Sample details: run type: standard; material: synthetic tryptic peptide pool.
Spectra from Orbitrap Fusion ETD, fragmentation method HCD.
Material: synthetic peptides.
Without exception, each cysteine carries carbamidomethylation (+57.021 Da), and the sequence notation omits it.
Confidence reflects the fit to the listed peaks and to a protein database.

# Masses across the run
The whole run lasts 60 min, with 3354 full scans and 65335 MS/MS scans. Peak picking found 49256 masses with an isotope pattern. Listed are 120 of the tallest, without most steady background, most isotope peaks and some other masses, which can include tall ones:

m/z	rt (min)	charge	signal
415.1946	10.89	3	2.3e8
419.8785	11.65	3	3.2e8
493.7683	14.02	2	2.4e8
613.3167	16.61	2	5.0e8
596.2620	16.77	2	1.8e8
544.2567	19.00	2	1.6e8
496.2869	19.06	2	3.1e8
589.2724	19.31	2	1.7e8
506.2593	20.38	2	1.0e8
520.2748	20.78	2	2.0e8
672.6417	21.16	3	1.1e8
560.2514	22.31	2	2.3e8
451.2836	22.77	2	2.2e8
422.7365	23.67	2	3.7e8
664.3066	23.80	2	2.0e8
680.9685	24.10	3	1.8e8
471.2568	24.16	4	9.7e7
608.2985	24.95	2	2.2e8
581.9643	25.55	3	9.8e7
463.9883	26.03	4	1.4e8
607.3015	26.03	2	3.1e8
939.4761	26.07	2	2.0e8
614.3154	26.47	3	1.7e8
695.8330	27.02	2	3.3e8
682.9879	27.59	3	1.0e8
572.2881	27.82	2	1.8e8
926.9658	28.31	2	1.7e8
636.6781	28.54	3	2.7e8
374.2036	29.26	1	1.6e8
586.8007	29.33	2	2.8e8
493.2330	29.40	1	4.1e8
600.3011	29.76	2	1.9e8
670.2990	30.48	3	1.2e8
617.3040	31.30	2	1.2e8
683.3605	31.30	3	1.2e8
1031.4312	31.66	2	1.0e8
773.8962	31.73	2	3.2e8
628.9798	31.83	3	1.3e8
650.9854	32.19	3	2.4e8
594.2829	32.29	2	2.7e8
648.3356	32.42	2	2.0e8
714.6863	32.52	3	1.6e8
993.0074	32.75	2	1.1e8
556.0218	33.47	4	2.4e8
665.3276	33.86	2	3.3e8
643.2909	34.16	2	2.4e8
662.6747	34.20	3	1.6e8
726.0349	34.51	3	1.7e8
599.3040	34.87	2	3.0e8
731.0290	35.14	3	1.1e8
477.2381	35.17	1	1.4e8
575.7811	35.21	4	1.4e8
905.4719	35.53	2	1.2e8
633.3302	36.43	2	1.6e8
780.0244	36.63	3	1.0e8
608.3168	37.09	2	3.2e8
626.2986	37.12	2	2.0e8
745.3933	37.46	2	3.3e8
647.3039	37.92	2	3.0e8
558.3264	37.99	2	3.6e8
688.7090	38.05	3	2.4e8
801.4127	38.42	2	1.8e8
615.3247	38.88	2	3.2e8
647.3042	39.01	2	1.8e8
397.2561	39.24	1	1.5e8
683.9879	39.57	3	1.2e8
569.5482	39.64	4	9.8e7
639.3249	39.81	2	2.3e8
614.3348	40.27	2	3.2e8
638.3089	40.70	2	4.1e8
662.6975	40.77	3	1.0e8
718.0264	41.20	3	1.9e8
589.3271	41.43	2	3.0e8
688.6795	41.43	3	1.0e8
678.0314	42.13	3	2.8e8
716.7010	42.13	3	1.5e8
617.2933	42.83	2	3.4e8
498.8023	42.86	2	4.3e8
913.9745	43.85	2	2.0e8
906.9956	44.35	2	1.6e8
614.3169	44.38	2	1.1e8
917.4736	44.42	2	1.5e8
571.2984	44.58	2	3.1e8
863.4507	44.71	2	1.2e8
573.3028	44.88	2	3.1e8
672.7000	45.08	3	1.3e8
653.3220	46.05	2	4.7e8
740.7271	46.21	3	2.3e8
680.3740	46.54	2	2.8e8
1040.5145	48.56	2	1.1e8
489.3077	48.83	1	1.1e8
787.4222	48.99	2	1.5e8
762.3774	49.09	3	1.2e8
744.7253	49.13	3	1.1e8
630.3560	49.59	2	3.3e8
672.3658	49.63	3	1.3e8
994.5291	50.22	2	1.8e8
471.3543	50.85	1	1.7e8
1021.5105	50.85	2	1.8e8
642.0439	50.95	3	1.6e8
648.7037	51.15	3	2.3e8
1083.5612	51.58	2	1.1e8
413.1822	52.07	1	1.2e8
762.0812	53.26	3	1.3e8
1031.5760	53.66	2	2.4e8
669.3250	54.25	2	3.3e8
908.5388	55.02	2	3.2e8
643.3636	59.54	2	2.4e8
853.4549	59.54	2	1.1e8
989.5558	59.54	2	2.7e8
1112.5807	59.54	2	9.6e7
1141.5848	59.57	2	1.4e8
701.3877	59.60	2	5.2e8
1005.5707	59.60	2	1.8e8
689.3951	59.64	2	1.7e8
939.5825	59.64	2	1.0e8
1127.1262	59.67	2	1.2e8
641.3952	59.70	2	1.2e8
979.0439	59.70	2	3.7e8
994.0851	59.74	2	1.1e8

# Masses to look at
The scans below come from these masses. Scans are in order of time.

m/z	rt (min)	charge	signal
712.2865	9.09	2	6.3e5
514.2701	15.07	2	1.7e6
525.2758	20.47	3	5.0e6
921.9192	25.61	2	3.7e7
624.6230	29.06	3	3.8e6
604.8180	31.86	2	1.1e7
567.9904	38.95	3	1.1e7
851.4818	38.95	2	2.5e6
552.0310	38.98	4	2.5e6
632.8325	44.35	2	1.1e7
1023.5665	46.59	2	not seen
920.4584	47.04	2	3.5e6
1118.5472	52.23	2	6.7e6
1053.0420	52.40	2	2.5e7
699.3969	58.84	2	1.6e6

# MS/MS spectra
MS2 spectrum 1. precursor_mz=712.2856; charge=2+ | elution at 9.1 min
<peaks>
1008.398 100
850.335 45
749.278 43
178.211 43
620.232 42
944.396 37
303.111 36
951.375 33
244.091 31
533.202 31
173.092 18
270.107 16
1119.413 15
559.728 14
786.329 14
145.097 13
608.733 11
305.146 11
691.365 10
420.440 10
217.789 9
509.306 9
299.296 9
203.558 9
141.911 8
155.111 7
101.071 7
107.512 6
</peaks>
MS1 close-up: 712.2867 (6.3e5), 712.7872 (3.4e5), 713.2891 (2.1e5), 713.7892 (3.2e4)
Fragment assignments: 303.111 y2; 533.202 y4; 620.232 y5; 749.278 y6; 850.335 y7; 951.375 y8; 1008.398 y9; 173.092 b2; 944.396 y9-CH4SO; 1119.413 y10-NH3; 559.728 y10-H2O²⁺; 270.107 b3-H2O; 786.329 b8-H2O; 145.097 a2; 244.091 internal DQ; 101.071 immonium Q
Putative peptide: ATDQGTTESTEHM[Oxidation]
Probability: 99%
Not ruled out: nothing close

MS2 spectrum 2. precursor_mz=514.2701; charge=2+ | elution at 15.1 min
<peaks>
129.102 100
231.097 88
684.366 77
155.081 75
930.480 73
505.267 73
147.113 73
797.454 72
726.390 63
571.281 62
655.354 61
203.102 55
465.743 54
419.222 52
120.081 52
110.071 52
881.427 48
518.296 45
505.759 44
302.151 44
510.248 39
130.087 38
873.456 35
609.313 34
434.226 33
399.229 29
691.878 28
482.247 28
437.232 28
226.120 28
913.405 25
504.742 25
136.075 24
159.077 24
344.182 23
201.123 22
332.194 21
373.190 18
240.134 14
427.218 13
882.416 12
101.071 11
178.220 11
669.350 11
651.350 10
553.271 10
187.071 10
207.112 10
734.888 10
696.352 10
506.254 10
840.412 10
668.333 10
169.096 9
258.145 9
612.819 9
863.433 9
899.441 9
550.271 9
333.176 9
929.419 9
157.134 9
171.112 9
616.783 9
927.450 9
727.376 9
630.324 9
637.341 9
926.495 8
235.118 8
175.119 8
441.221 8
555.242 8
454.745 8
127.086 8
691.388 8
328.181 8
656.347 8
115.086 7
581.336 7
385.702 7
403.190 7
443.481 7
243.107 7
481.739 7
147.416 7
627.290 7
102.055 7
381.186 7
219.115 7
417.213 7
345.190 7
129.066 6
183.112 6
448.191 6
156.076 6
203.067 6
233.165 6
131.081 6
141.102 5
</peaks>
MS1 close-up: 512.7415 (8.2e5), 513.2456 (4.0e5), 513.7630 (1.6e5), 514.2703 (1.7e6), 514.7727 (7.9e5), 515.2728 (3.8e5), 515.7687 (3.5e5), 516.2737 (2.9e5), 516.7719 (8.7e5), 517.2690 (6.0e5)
Fragment assignments: 147.113 y1; 332.194 y3; 419.222 y4; 518.296 y5; 655.354 y6; 328.181 y6²⁺; 726.390 y7; 873.456 y8; 437.232 y8²⁺; 930.480 y9; 465.743 y9²⁺; 155.081 b2; 302.151 b3; 373.190 b4; 510.248 b5; 609.313 b6; 696.352 b7; 881.427 b9; 441.221 b9²⁺; 129.102 y1-H2O; 130.087 y1-NH3; 258.145 y2-NH3; 637.341 y6-H2O; 127.086 a2; 345.190 a4; 482.247 a5; 505.267 p-H2O²⁺; 505.759 p-NH3²⁺; 219.115 internal FA; 381.186 internal HVSG; 101.071 immonium Q; 110.071 immonium H; 120.081 immonium F; 506.254 p-NH3²⁺+i; 656.347 y6+i; 882.416 b9+i
Putative peptide: PGFAHVSGQK
Probability: 99%
Not ruled out: nothing close

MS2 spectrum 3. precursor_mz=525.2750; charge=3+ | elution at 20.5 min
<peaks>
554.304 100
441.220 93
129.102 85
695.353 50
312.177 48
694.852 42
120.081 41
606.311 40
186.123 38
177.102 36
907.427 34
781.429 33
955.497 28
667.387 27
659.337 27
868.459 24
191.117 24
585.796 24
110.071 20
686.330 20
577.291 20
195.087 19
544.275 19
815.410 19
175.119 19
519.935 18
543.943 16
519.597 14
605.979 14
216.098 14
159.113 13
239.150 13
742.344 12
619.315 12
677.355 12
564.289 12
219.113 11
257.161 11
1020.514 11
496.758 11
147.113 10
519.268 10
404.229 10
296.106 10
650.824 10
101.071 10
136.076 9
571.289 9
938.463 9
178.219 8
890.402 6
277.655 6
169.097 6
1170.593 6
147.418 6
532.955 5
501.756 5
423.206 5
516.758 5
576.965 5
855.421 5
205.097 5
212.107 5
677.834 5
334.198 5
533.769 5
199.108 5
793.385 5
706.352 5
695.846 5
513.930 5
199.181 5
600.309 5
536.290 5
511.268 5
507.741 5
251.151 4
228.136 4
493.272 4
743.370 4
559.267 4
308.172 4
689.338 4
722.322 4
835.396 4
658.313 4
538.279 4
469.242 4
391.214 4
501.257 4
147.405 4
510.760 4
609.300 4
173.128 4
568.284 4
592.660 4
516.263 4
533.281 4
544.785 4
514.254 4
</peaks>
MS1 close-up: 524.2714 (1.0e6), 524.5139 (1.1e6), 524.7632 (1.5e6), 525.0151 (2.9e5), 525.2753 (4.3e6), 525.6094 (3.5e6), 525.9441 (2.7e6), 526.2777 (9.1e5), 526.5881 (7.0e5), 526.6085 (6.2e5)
Fragment assignments: 175.119 y1; 312.177 y2; 441.220 y3; 554.304 y4; 277.655 y4²⁺; 667.387 y5; 334.198 y5²⁺; 781.429 y6; 391.214 y6²⁺; 868.459 y7; 955.497 y8; 1170.593 y10; 585.796 y10²⁺; 659.337 y11²⁺; 694.852 y12²⁺; 186.123 b2; 257.161 b3; 404.229 b4; 619.315 b6; 706.352 b7; 793.385 b8; 907.427 b9; 1020.514 b10; 510.760 b10²⁺; 423.206 y3-H2O; 212.107 y3-H2O²⁺; 536.290 y4-H2O; 938.463 y8-NH3; 469.242 y8-H2O²⁺; 533.281 y9-H2O²⁺; 533.769 y9-NH3²⁺; 577.291 y10-NH3²⁺; 650.824 y11-NH3²⁺; 686.330 y12-NH3²⁺; 169.097 b2-NH3; 239.150 b3-H2O; 120.081 b3-H2O²⁺; 890.402 b9-NH3; 501.756 b10-H2O²⁺; 519.268 p-H2O³⁺; 519.597 p-NH3³⁺; 191.117 internal AF-CO; 216.098 internal SQ; 219.113 internal AF; 228.136 internal NL; 493.272 internal LIEH; 101.071 immonium Q; 110.071 immonium H; 511.268 b10²⁺+i; 519.935 p-NH3³⁺+i; 695.353 y12²⁺+i; 695.846 y12²⁺+2i
Putative peptide: GKAFSQSSNLIEHR
Probability: 99%
Not ruled out: nothing close

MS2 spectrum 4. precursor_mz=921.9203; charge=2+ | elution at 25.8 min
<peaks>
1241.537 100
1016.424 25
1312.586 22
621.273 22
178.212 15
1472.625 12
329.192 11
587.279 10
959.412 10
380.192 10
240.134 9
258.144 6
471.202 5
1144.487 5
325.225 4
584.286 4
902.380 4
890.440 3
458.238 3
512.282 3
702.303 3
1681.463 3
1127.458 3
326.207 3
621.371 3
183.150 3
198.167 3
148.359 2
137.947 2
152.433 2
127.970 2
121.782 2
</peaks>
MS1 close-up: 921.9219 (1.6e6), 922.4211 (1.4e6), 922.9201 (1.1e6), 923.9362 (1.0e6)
Fragment assignments: no assignments
Putative peptide: unknown

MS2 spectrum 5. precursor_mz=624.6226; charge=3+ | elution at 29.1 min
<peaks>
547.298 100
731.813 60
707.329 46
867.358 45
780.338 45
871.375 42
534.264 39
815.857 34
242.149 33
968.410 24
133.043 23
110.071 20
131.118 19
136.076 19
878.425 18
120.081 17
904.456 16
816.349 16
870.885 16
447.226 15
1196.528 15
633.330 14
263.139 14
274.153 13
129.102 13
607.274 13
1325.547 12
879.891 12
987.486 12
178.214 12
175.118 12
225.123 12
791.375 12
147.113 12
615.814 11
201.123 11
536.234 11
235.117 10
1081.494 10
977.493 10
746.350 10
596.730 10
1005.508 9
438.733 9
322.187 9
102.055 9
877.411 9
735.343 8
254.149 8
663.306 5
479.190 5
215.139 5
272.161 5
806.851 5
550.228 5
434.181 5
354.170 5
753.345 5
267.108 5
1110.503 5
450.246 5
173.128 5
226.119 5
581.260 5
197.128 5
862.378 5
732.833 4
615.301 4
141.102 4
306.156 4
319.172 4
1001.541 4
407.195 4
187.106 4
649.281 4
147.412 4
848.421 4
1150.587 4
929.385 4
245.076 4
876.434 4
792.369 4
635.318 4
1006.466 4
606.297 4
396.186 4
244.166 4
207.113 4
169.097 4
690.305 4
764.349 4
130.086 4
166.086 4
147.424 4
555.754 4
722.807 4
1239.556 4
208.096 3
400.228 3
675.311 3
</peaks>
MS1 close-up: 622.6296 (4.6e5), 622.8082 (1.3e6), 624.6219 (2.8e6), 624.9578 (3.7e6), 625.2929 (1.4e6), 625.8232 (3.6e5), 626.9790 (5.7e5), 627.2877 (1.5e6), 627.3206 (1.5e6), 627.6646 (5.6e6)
Fragment assignments: 166.086 y1; 322.187 y2; 450.246 y3; 707.329 y5; 354.170 y5²⁺; 867.358 y6; 434.181 y6²⁺; 968.410 y7; 1081.494 y8; 1196.528 y9; 731.813 y11²⁺; 780.338 y12²⁺; 815.857 y13²⁺; 879.891 y14²⁺; 242.149 b2; 547.298 b5; 274.153 b5²⁺; 791.375 b7; 396.186 b7²⁺; 904.456 b8; 1005.508 b9; 1325.547 b11; 690.305 y5-NH3; 722.807 y11-H2O²⁺; 806.851 y13-H2O²⁺; 870.885 y14-H2O²⁺; 871.375 y14-NH3²⁺; 225.123 b2-NH3; 987.486 b9-H2O; 977.493 a9; 141.102 internal AP-CO; 169.097 internal AP; 197.128 internal LT-H2O; 215.139 internal LT; 226.119 internal PQ; 235.117 internal PH; 245.076 internal ED; 267.108 internal HE; 306.156 internal APH; 479.190 internal PHED; 102.055 immonium E; 110.071 immonium H; 120.081 immonium F; 133.043 immonium C(cam); 792.369 b7+i; 816.349 y13²⁺+i
Putative peptide: IQAPHEDLTCCPQRF
Probability: 99%
Not ruled out: nothing close

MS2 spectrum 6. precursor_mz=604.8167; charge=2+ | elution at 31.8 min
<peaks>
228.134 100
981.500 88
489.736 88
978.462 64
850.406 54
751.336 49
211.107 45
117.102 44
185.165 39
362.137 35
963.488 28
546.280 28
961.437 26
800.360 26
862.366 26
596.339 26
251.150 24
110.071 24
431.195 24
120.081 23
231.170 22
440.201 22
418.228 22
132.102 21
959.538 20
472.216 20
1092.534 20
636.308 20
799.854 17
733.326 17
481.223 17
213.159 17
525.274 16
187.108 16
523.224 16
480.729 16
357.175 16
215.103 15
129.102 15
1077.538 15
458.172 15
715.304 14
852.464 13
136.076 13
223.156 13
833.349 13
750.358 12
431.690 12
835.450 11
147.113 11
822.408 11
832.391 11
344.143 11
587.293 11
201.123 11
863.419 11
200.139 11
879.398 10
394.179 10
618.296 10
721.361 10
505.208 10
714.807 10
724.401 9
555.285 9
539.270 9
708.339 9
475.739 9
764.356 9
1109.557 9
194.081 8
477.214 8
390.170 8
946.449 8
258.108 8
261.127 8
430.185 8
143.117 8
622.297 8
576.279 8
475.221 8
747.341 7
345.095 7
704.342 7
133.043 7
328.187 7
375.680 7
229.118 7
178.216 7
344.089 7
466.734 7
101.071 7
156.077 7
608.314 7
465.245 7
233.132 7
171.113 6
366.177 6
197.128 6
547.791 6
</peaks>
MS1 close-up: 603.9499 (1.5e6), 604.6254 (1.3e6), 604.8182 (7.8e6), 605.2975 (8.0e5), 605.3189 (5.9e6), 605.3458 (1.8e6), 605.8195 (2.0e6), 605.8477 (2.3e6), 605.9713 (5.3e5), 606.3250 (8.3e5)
Fragment assignments: 132.102 y1; 231.170 y2; 596.339 y5; 724.401 y6; 852.464 y7; 981.500 y8; 1109.557 y9; 555.285 y9²⁺; 228.134 b2; 357.175 b3; 750.358 b6; 375.680 b6²⁺; 978.462 b8; 489.736 b8²⁺; 1077.538 b9; 539.270 b9²⁺; 213.159 y2-H2O; 328.187 y3-H2O; 963.488 y8-H2O; 1092.534 y9-NH3; 546.280 y9-H2O²⁺; 211.107 b2-NH3; 733.326 b6-NH3; 961.437 b8-NH3; 480.729 b8-H2O²⁺; 481.223 b8-NH3²⁺; 200.139 a2; 187.108 internal DV-CO; 201.123 internal LD-CO; 215.103 internal DV; 223.156 internal HL-CO; 229.118 internal LD; 251.150 internal HL; 258.108 internal QE; 366.177 internal HLD; 394.179 internal QQH; 465.245 internal HLDV; 523.224 internal EQQH; 101.071 immonium Q; 110.071 immonium H
Putative peptide: VQEQQHLDVL
Probability: 99%
Not ruled out: nothing close

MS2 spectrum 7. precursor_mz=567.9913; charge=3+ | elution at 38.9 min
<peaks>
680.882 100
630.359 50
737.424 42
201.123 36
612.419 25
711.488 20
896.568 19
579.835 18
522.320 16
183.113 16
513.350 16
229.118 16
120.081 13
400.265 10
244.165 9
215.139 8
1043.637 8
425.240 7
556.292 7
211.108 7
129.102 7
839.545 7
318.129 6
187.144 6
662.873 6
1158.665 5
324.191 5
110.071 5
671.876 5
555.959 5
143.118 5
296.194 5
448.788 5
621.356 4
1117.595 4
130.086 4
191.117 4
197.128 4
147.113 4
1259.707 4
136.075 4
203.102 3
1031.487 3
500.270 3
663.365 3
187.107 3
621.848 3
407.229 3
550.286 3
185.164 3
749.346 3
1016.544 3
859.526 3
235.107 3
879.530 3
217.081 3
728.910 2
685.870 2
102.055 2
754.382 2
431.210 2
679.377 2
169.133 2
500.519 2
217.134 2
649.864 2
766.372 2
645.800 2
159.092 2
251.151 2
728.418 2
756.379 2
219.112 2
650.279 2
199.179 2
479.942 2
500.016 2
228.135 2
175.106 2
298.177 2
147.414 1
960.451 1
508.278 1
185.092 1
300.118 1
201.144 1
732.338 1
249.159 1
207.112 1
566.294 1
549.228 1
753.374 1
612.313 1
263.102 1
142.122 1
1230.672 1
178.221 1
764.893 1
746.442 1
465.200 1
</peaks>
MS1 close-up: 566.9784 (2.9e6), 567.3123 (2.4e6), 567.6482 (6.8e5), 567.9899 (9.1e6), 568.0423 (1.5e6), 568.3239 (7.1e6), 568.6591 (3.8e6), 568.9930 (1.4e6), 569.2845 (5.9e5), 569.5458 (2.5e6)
Fragment assignments: 147.113 y1; 244.165 y2; 400.265 y3; 513.350 y4; 612.419 y5; 711.488 y6; 839.545 y7; 896.568 y8; 448.788 y8²⁺; 1043.637 y9; 522.320 y9²⁺; 1158.665 y10; 579.835 y10²⁺; 1259.707 y11; 630.359 y11²⁺; 680.882 y12²⁺; 737.424 y13²⁺; 229.118 b2; 129.102 y1-H2O; 130.086 y1-NH3; 621.356 y11-H2O²⁺; 621.848 y11-NH3²⁺; 671.876 y12-H2O²⁺; 728.418 y13-H2O²⁺; 728.910 y13-NH3²⁺; 211.108 b2-H2O; 324.191 b3-H2O; 425.240 b4-H2O; 102.055 a1; 201.123 a2; 175.106 internal TT-CO; 185.092 internal TT-H2O; 187.144 internal IT-CO; 197.128 internal IT-H2O; 203.102 internal TT; 215.139 internal IT; 217.081 internal TD; 228.135 internal QV; 235.107 internal DF-CO; 263.102 internal DF; 300.118 internal TTD-H2O; 318.129 internal TTD; 431.210 internal ITTD; 465.200 internal TTDF; 120.081 immonium F
Putative peptide: EVITTDFGQVVLRPK
Probability: 99%
Not ruled out: nothing close

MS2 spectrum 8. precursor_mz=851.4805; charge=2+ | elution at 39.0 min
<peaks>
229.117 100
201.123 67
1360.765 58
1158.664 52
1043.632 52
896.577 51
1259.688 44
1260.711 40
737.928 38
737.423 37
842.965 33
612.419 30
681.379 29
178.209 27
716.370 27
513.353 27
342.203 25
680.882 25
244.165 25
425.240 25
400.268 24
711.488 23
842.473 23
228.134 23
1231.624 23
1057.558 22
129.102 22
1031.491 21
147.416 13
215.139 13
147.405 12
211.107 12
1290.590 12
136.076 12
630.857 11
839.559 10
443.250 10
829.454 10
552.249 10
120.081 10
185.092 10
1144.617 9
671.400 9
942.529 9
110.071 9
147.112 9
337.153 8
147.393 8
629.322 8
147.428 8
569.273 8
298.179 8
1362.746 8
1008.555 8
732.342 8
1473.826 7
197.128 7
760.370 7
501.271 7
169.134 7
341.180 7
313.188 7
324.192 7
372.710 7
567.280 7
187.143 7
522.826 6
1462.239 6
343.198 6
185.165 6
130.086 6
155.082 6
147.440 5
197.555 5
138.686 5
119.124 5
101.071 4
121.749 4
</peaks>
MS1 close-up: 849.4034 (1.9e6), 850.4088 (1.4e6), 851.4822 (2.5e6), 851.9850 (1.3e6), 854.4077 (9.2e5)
Same neutral mass as scan 7, at another charge and at about the same time. Recurring here: scan 7's y6, y7, y8, y9, y10, y11, y12²⁺ and y13²⁺.
Fragment assignments: 147.112 y1; 244.165 y2; 400.268 y3; 513.353 y4; 612.419 y5; 711.488 y6; 839.559 y7; 896.577 y8; 1043.632 y9; 1158.664 y10; 1259.688 y11; 1360.765 y12; 680.882 y12²⁺; 1473.826 y13; 737.423 y13²⁺; 229.117 b2; 342.203 b3; 443.250 b4; 129.102 y1-H2O; 130.086 y1-NH3; 211.107 b2-H2O; 324.192 b3-H2O; 425.240 b4-H2O; 201.123 a2; 842.473 p-H2O²⁺; 842.965 p-NH3²⁺; 187.143 internal IT-CO; 197.128 internal IT-H2O; 215.139 internal IT; 228.134 internal QV; 101.071 immonium Q; 120.081 immonium F; 681.379 y12²⁺+i; 737.928 y13²⁺+i; 1260.711 y11+i
Putative peptide: EVITTDFGQVVLRPK
Probability: 99%
Not ruled out: nothing close

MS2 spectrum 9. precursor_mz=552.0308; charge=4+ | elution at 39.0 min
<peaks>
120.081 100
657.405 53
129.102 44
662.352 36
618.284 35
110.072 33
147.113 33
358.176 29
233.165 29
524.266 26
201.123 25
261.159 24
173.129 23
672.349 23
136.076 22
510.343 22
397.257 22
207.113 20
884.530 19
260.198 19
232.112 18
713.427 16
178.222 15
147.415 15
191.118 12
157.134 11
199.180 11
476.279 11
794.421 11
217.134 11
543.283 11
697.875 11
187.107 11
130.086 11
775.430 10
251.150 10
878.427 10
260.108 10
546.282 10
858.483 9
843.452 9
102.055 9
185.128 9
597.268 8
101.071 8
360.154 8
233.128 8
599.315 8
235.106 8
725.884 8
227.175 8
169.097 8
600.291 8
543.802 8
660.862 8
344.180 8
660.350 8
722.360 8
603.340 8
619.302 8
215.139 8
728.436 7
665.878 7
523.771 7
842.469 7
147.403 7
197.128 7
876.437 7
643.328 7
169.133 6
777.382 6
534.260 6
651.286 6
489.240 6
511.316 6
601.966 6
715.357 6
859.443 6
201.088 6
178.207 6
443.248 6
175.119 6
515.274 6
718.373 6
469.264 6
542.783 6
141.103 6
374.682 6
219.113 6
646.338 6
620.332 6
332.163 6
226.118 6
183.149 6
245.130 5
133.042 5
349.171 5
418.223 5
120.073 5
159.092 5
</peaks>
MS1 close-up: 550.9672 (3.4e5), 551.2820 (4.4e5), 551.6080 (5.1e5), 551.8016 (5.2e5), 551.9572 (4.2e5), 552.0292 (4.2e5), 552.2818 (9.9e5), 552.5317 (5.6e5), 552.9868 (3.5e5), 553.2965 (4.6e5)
Fragment assignments: 147.113 y1; 260.198 y2; 397.257 y3; 510.343 y4; 657.405 y5; 884.530 y7; 672.349 y11²⁺; 794.421 y13²⁺; 489.240 b4; 245.130 b4²⁺; 618.284 b5; 715.357 b6; 358.176 b6²⁺; 597.268 b10²⁺; 129.102 y1-H2O; 130.086 y1-NH3; 600.291 b5-H2O; 349.171 b6-H2O²⁺; 360.154 internal PFD; 101.071 immonium Q; 102.055 immonium E; 110.072 immonium H; 120.081 immonium F; 133.042 immonium C(cam)
Putative peptide: VKCTEPFDSEQNLFLHIK
Probability: 99%
Not ruled out: nothing close

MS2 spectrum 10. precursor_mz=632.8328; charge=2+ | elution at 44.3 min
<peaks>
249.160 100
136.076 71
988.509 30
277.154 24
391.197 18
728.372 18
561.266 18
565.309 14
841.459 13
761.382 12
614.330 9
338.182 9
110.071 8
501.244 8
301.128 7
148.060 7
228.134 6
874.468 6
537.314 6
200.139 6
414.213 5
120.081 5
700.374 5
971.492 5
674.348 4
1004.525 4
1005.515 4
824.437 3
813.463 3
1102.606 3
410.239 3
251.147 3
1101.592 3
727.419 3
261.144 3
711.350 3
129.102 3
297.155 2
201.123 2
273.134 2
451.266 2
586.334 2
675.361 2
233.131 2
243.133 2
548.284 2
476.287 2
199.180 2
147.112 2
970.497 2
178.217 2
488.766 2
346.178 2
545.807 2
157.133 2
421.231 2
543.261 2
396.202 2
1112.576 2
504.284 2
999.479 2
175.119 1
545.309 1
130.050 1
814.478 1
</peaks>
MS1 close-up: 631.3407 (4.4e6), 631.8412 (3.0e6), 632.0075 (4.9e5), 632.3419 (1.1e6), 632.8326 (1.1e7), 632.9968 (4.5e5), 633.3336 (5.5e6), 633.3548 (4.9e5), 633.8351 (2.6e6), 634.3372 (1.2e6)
Fragment assignments: 148.060 y1; 261.144 y2; 561.266 y4; 674.348 y5; 761.382 y6; 874.468 y7; 988.509 y8; 1101.592 y9; 277.154 b2; 391.197 b3; 504.284 b4; 841.459 b7; 421.231 b7²⁺; 1004.525 b8; 130.050 y1-H2O; 243.133 y2-H2O; 543.261 y4-H2O; 970.497 y8-H2O; 824.437 b7-NH3; 249.160 a2; 476.287 a4; 813.463 a7; 200.139 internal IN-CO; 201.123 internal LS; 228.134 internal IN; 251.147 internal LH; 273.134 internal HY-CO; 301.128 internal HY; 338.182 internal SLH; 414.213 internal LHY; 451.266 internal LSLH; 501.244 internal SLHY; 110.071 immonium H; 136.076 immonium Y; 675.361 y5+i; 814.478 a7+i; 1005.515 b8+i; 1102.606 y9+i
Putative peptide: YINLSLHYLE
Probability: 99%
Not ruled out: nothing close

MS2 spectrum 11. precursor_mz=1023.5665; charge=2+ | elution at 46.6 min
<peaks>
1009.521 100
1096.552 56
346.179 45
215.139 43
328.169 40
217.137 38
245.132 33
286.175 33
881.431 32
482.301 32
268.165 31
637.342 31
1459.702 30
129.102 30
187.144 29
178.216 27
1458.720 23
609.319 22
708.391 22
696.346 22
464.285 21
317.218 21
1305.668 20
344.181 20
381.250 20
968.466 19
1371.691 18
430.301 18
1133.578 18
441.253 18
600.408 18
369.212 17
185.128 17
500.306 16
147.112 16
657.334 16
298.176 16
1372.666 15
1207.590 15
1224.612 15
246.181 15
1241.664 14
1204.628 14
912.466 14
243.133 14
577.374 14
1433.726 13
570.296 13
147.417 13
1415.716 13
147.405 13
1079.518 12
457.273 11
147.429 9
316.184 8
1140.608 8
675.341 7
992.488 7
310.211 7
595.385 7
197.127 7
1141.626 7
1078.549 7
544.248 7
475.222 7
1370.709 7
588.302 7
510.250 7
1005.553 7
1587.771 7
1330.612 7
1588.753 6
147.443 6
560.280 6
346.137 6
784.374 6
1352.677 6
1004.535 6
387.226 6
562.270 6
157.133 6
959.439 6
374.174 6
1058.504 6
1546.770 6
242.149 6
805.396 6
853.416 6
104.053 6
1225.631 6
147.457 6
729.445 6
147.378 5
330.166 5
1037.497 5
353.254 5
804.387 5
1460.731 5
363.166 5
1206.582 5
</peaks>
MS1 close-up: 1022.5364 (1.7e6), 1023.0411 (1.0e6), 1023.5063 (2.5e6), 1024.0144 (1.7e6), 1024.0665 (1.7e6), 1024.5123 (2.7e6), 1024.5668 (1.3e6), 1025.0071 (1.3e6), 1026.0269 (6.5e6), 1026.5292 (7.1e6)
Fragment assignments: 147.112 y1; 246.181 y2; 317.218 y3; 430.301 y4; 600.408 y6; 729.445 y7; 1004.535 y9; 1133.578 y10; 1204.628 y11; 1305.668 y12; 1433.726 y13; 185.128 b2; 286.175 b3; 500.306 b5; 129.102 y1-H2O; 1140.608 y11-CH4SO; 1241.664 y12-CH4SO; 1415.716 y13-H2O; 268.165 b3-H2O; 381.250 b4-H2O; 482.301 b5-H2O; 595.385 b6-H2O; 157.133 a2; 298.176 internal TLT-H2O; 316.184 internal TLT; 104.053 immonium M; 1005.553 y9+i; 1141.626 y11-CH4SO+i
Putative peptide: AITLTLQTAEM[Oxidation]QEGLLAVK
Probability: 99%
Not ruled out: nothing close

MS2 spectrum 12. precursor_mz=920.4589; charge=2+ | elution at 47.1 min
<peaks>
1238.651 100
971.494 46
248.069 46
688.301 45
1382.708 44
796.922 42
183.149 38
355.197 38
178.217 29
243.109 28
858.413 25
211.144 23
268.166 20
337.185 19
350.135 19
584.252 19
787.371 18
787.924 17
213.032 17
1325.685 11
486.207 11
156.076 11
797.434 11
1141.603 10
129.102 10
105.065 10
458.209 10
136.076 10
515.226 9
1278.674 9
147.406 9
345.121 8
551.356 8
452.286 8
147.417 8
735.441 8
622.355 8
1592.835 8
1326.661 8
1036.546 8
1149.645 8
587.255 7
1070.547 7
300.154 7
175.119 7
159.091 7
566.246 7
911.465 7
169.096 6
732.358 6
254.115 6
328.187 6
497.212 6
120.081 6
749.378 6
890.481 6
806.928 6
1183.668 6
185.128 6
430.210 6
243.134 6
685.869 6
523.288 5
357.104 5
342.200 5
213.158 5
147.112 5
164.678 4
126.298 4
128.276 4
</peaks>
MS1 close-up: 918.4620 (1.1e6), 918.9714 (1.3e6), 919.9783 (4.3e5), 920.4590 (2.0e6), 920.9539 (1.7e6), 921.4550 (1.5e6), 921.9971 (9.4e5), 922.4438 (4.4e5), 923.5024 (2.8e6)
Fragment assignments: 156.076 y1; 243.109 y2; 486.207 y4; 587.255 y5; 688.301 y6; 787.371 y7; 858.413 y8; 971.494 y9; 1070.547 y10; 1141.603 y11; 1238.651 y12; 1325.685 y13; 1382.708 y14; 1592.835 y16; 796.922 y16²⁺; 248.069 b2; 345.121 b3; 458.209 b4; 515.226 b5; 787.924 y16-H2O²⁺; 497.212 b5-H2O; 584.252 b6-H2O; 430.210 a4; 169.096 internal PA; 183.149 internal PL-CO; 185.128 internal LA; 211.144 internal PL; 213.158 internal VL; 268.166 internal PLG; 355.197 internal PLGS; 452.286 internal PAVLA; 523.288 internal PLGSPA; 551.356 internal PAVLAV; 159.091 immonium W; 797.434 y16²⁺+i
Putative peptide: SCPLGSPAVLAVTTGWSH
Probability: 99%
Not ruled out: nothing close

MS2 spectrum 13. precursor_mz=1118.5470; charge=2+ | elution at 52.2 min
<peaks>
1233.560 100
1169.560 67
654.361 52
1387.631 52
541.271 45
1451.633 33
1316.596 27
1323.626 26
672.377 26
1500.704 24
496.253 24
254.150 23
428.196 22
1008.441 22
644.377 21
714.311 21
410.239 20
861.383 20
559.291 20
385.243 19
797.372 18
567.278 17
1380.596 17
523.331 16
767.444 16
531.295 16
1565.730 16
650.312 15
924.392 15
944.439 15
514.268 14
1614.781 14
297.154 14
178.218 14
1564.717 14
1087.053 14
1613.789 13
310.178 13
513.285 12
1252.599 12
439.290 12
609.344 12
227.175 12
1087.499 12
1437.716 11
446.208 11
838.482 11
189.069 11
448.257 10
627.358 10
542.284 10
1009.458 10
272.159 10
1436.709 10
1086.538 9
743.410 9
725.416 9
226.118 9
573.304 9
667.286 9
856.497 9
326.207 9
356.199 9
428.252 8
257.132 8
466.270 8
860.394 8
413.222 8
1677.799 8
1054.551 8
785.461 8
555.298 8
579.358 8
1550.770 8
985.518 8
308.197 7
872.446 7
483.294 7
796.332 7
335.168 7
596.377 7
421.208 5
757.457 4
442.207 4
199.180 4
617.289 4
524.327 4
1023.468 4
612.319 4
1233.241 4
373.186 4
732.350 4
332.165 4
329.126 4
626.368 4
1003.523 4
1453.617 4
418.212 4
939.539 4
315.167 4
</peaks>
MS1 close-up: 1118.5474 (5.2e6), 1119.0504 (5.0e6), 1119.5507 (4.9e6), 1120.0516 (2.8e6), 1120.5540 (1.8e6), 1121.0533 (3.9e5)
Fragment assignments: 310.178 y2; 567.278 y4; 714.311 y5; 861.383 y6; 1008.441 y7; 1233.560 y9; 617.289 y9²⁺; 1380.596 y10; 1451.633 y11; 1564.717 y12; 1677.799 y13; 189.069 b2; 446.208 b5; 559.291 b6; 672.377 b7; 785.461 b8; 856.497 b9; 1003.523 b10; 421.208 y3-NH3; 650.312 y5-CH4SO; 797.372 y6-CH4SO; 944.439 y7-CH4SO; 1169.560 y9-CH4SO; 1316.596 y10-CH4SO; 1387.631 y11-CH4SO; 1500.704 y12-CH4SO; 1613.789 y13-CH4SO; 428.196 b5-H2O; 654.361 b7-H2O; 767.444 b8-H2O; 838.482 b9-H2O; 939.539 b10-CH4SO; 985.518 b10-H2O; 418.212 a5; 531.295 a6; 644.377 a7; 757.457 a8; 1086.538 p-CH4SO²⁺; 254.150 internal GTL-H2O; 272.159 internal GTL; 315.167 internal GVGT; 332.165 internal IAM[Oxidation]; 373.186 internal PQF; 385.243 internal GTLL; 667.286 internal PQFFM[Oxidation]; 796.332 internal PQFFM[Oxidation]E; 1009.458 y7+i; 1087.053 p-CH4SO²⁺+i; 1565.730 y12+i; 1614.781 y13-CH4SO+i
Putative peptide: MGVGTLLIAM[Oxidation]PQFFM[Oxidation]EQYK
Probability: 99%
Not ruled out: nothing close

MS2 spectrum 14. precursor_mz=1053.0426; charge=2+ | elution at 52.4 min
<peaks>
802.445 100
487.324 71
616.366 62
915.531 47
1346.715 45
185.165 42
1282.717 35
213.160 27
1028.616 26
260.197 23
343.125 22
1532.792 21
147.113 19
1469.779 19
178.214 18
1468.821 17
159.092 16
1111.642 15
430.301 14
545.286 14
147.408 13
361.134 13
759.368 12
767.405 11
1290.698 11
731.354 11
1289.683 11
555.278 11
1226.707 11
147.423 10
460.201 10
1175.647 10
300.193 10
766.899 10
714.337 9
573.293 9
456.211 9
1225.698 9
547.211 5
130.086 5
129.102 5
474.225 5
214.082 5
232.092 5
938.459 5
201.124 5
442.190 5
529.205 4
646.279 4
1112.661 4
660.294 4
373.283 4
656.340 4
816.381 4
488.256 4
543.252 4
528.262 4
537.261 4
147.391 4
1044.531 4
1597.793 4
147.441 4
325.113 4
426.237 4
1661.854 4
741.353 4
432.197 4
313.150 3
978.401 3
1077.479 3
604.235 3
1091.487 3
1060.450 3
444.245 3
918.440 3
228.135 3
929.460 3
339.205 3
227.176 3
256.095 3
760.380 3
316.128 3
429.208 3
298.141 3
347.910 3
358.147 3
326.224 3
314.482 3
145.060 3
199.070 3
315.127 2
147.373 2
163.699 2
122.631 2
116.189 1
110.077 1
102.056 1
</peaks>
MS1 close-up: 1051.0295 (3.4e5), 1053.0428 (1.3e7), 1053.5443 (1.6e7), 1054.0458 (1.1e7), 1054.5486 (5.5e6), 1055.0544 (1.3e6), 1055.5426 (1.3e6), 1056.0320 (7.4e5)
Fragment assignments: 147.113 y1; 260.197 y2; 373.283 y3; 430.301 y4; 487.324 y5; 616.366 y6; 802.445 y7; 915.531 y8; 1028.616 y9; 1175.647 y10; 1289.683 y11; 1346.715 y12; 1532.792 y13; 766.899 y13²⁺; 213.160 b2; 300.193 b3; 444.245 b5; 573.293 b6; 759.368 b7; 816.381 b8; 1077.479 b10; 129.102 y1-H2O; 130.086 y1-NH3; 1111.642 y10-CH4SO; 1225.698 y11-CH4SO; 1282.717 y12-CH4SO; 938.459 y17-NH3²⁺; 339.205 b4-H2O; 426.237 b5-H2O; 555.278 b6-H2O; 741.353 b7-H2O; 1060.450 b10-NH3; 185.165 a2; 545.286 a6; 1044.531 p-NH3²⁺; 145.060 internal SG; 201.124 internal LS; 214.082 internal SGS-H2O; 227.176 internal LL; 228.135 internal GGL; 232.092 internal SGS; 316.128 internal EW; 358.147 internal WGN; 361.134 internal SGSE; 429.208 internal LWE; 432.197 internal GNM[Oxidation]L; 488.256 internal NM[Oxidation]LL; 102.056 immonium E; 159.092 immonium W; 760.380 b7+i; 767.405 y13²⁺+i; 1112.661 y10-CH4SO+i; 1226.707 y11-CH4SO+i; 1290.698 y11+i
Putative peptide: VLSGSEWGNM[Oxidation]LLWEGGLIK
Probability: 99%
Not ruled out: nothing close

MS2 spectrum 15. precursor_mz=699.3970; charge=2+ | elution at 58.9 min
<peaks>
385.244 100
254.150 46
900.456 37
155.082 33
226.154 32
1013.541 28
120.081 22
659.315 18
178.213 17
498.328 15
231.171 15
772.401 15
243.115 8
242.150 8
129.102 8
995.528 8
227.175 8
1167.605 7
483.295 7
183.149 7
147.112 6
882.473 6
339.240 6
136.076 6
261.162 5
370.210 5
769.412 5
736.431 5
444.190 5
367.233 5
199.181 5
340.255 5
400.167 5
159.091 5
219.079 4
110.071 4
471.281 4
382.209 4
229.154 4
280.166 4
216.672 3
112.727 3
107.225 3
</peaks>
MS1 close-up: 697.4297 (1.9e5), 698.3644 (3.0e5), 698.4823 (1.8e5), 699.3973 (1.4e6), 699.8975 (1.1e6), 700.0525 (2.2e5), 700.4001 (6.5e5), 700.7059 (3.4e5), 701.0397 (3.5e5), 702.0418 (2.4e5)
Fragment assignments: 231.171 y2; 385.244 y4; 498.328 y5; 219.079 b2; 659.315 b8; 772.401 b9; 900.456 b10; 1013.541 b11; 1167.605 b13; 367.233 y4-H2O; 400.167 b5-H2O; 995.528 b11-H2O; 155.082 internal PG; 242.150 internal LQ; 254.150 internal PGV; 370.210 internal GALQ
Putative peptide: MSAGALGALQLPGVL
Probability: 90%
Not ruled out: nothing close

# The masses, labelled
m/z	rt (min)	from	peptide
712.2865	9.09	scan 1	ATDQGTTESTEHM[Oxidation]
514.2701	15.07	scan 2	PGFAHVSGQK
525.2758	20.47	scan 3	GKAFSQSSNLIEHR
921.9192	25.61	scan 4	unknown
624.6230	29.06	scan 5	IQAPHEDLTCCPQRF
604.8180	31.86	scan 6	VQEQQHLDVL
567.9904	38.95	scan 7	EVITTDFGQVVLRPK
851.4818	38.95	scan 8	EVITTDFGQVVLRPK
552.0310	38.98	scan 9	VKCTEPFDSEQNLFLHIK
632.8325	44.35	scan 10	YINLSLHYLE
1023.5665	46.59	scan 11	AITLTLQTAEM[Oxidation]QEGLLAVK
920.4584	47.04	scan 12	SCPLGSPAVLAVTTGWSH
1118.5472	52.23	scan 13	MGVGTLLIAM[Oxidation]PQFFM[Oxidation]EQYK
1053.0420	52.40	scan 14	VLSGSEWGNM[Oxidation]LLWEGGLIK
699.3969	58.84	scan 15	MSAGALGALQLPGVL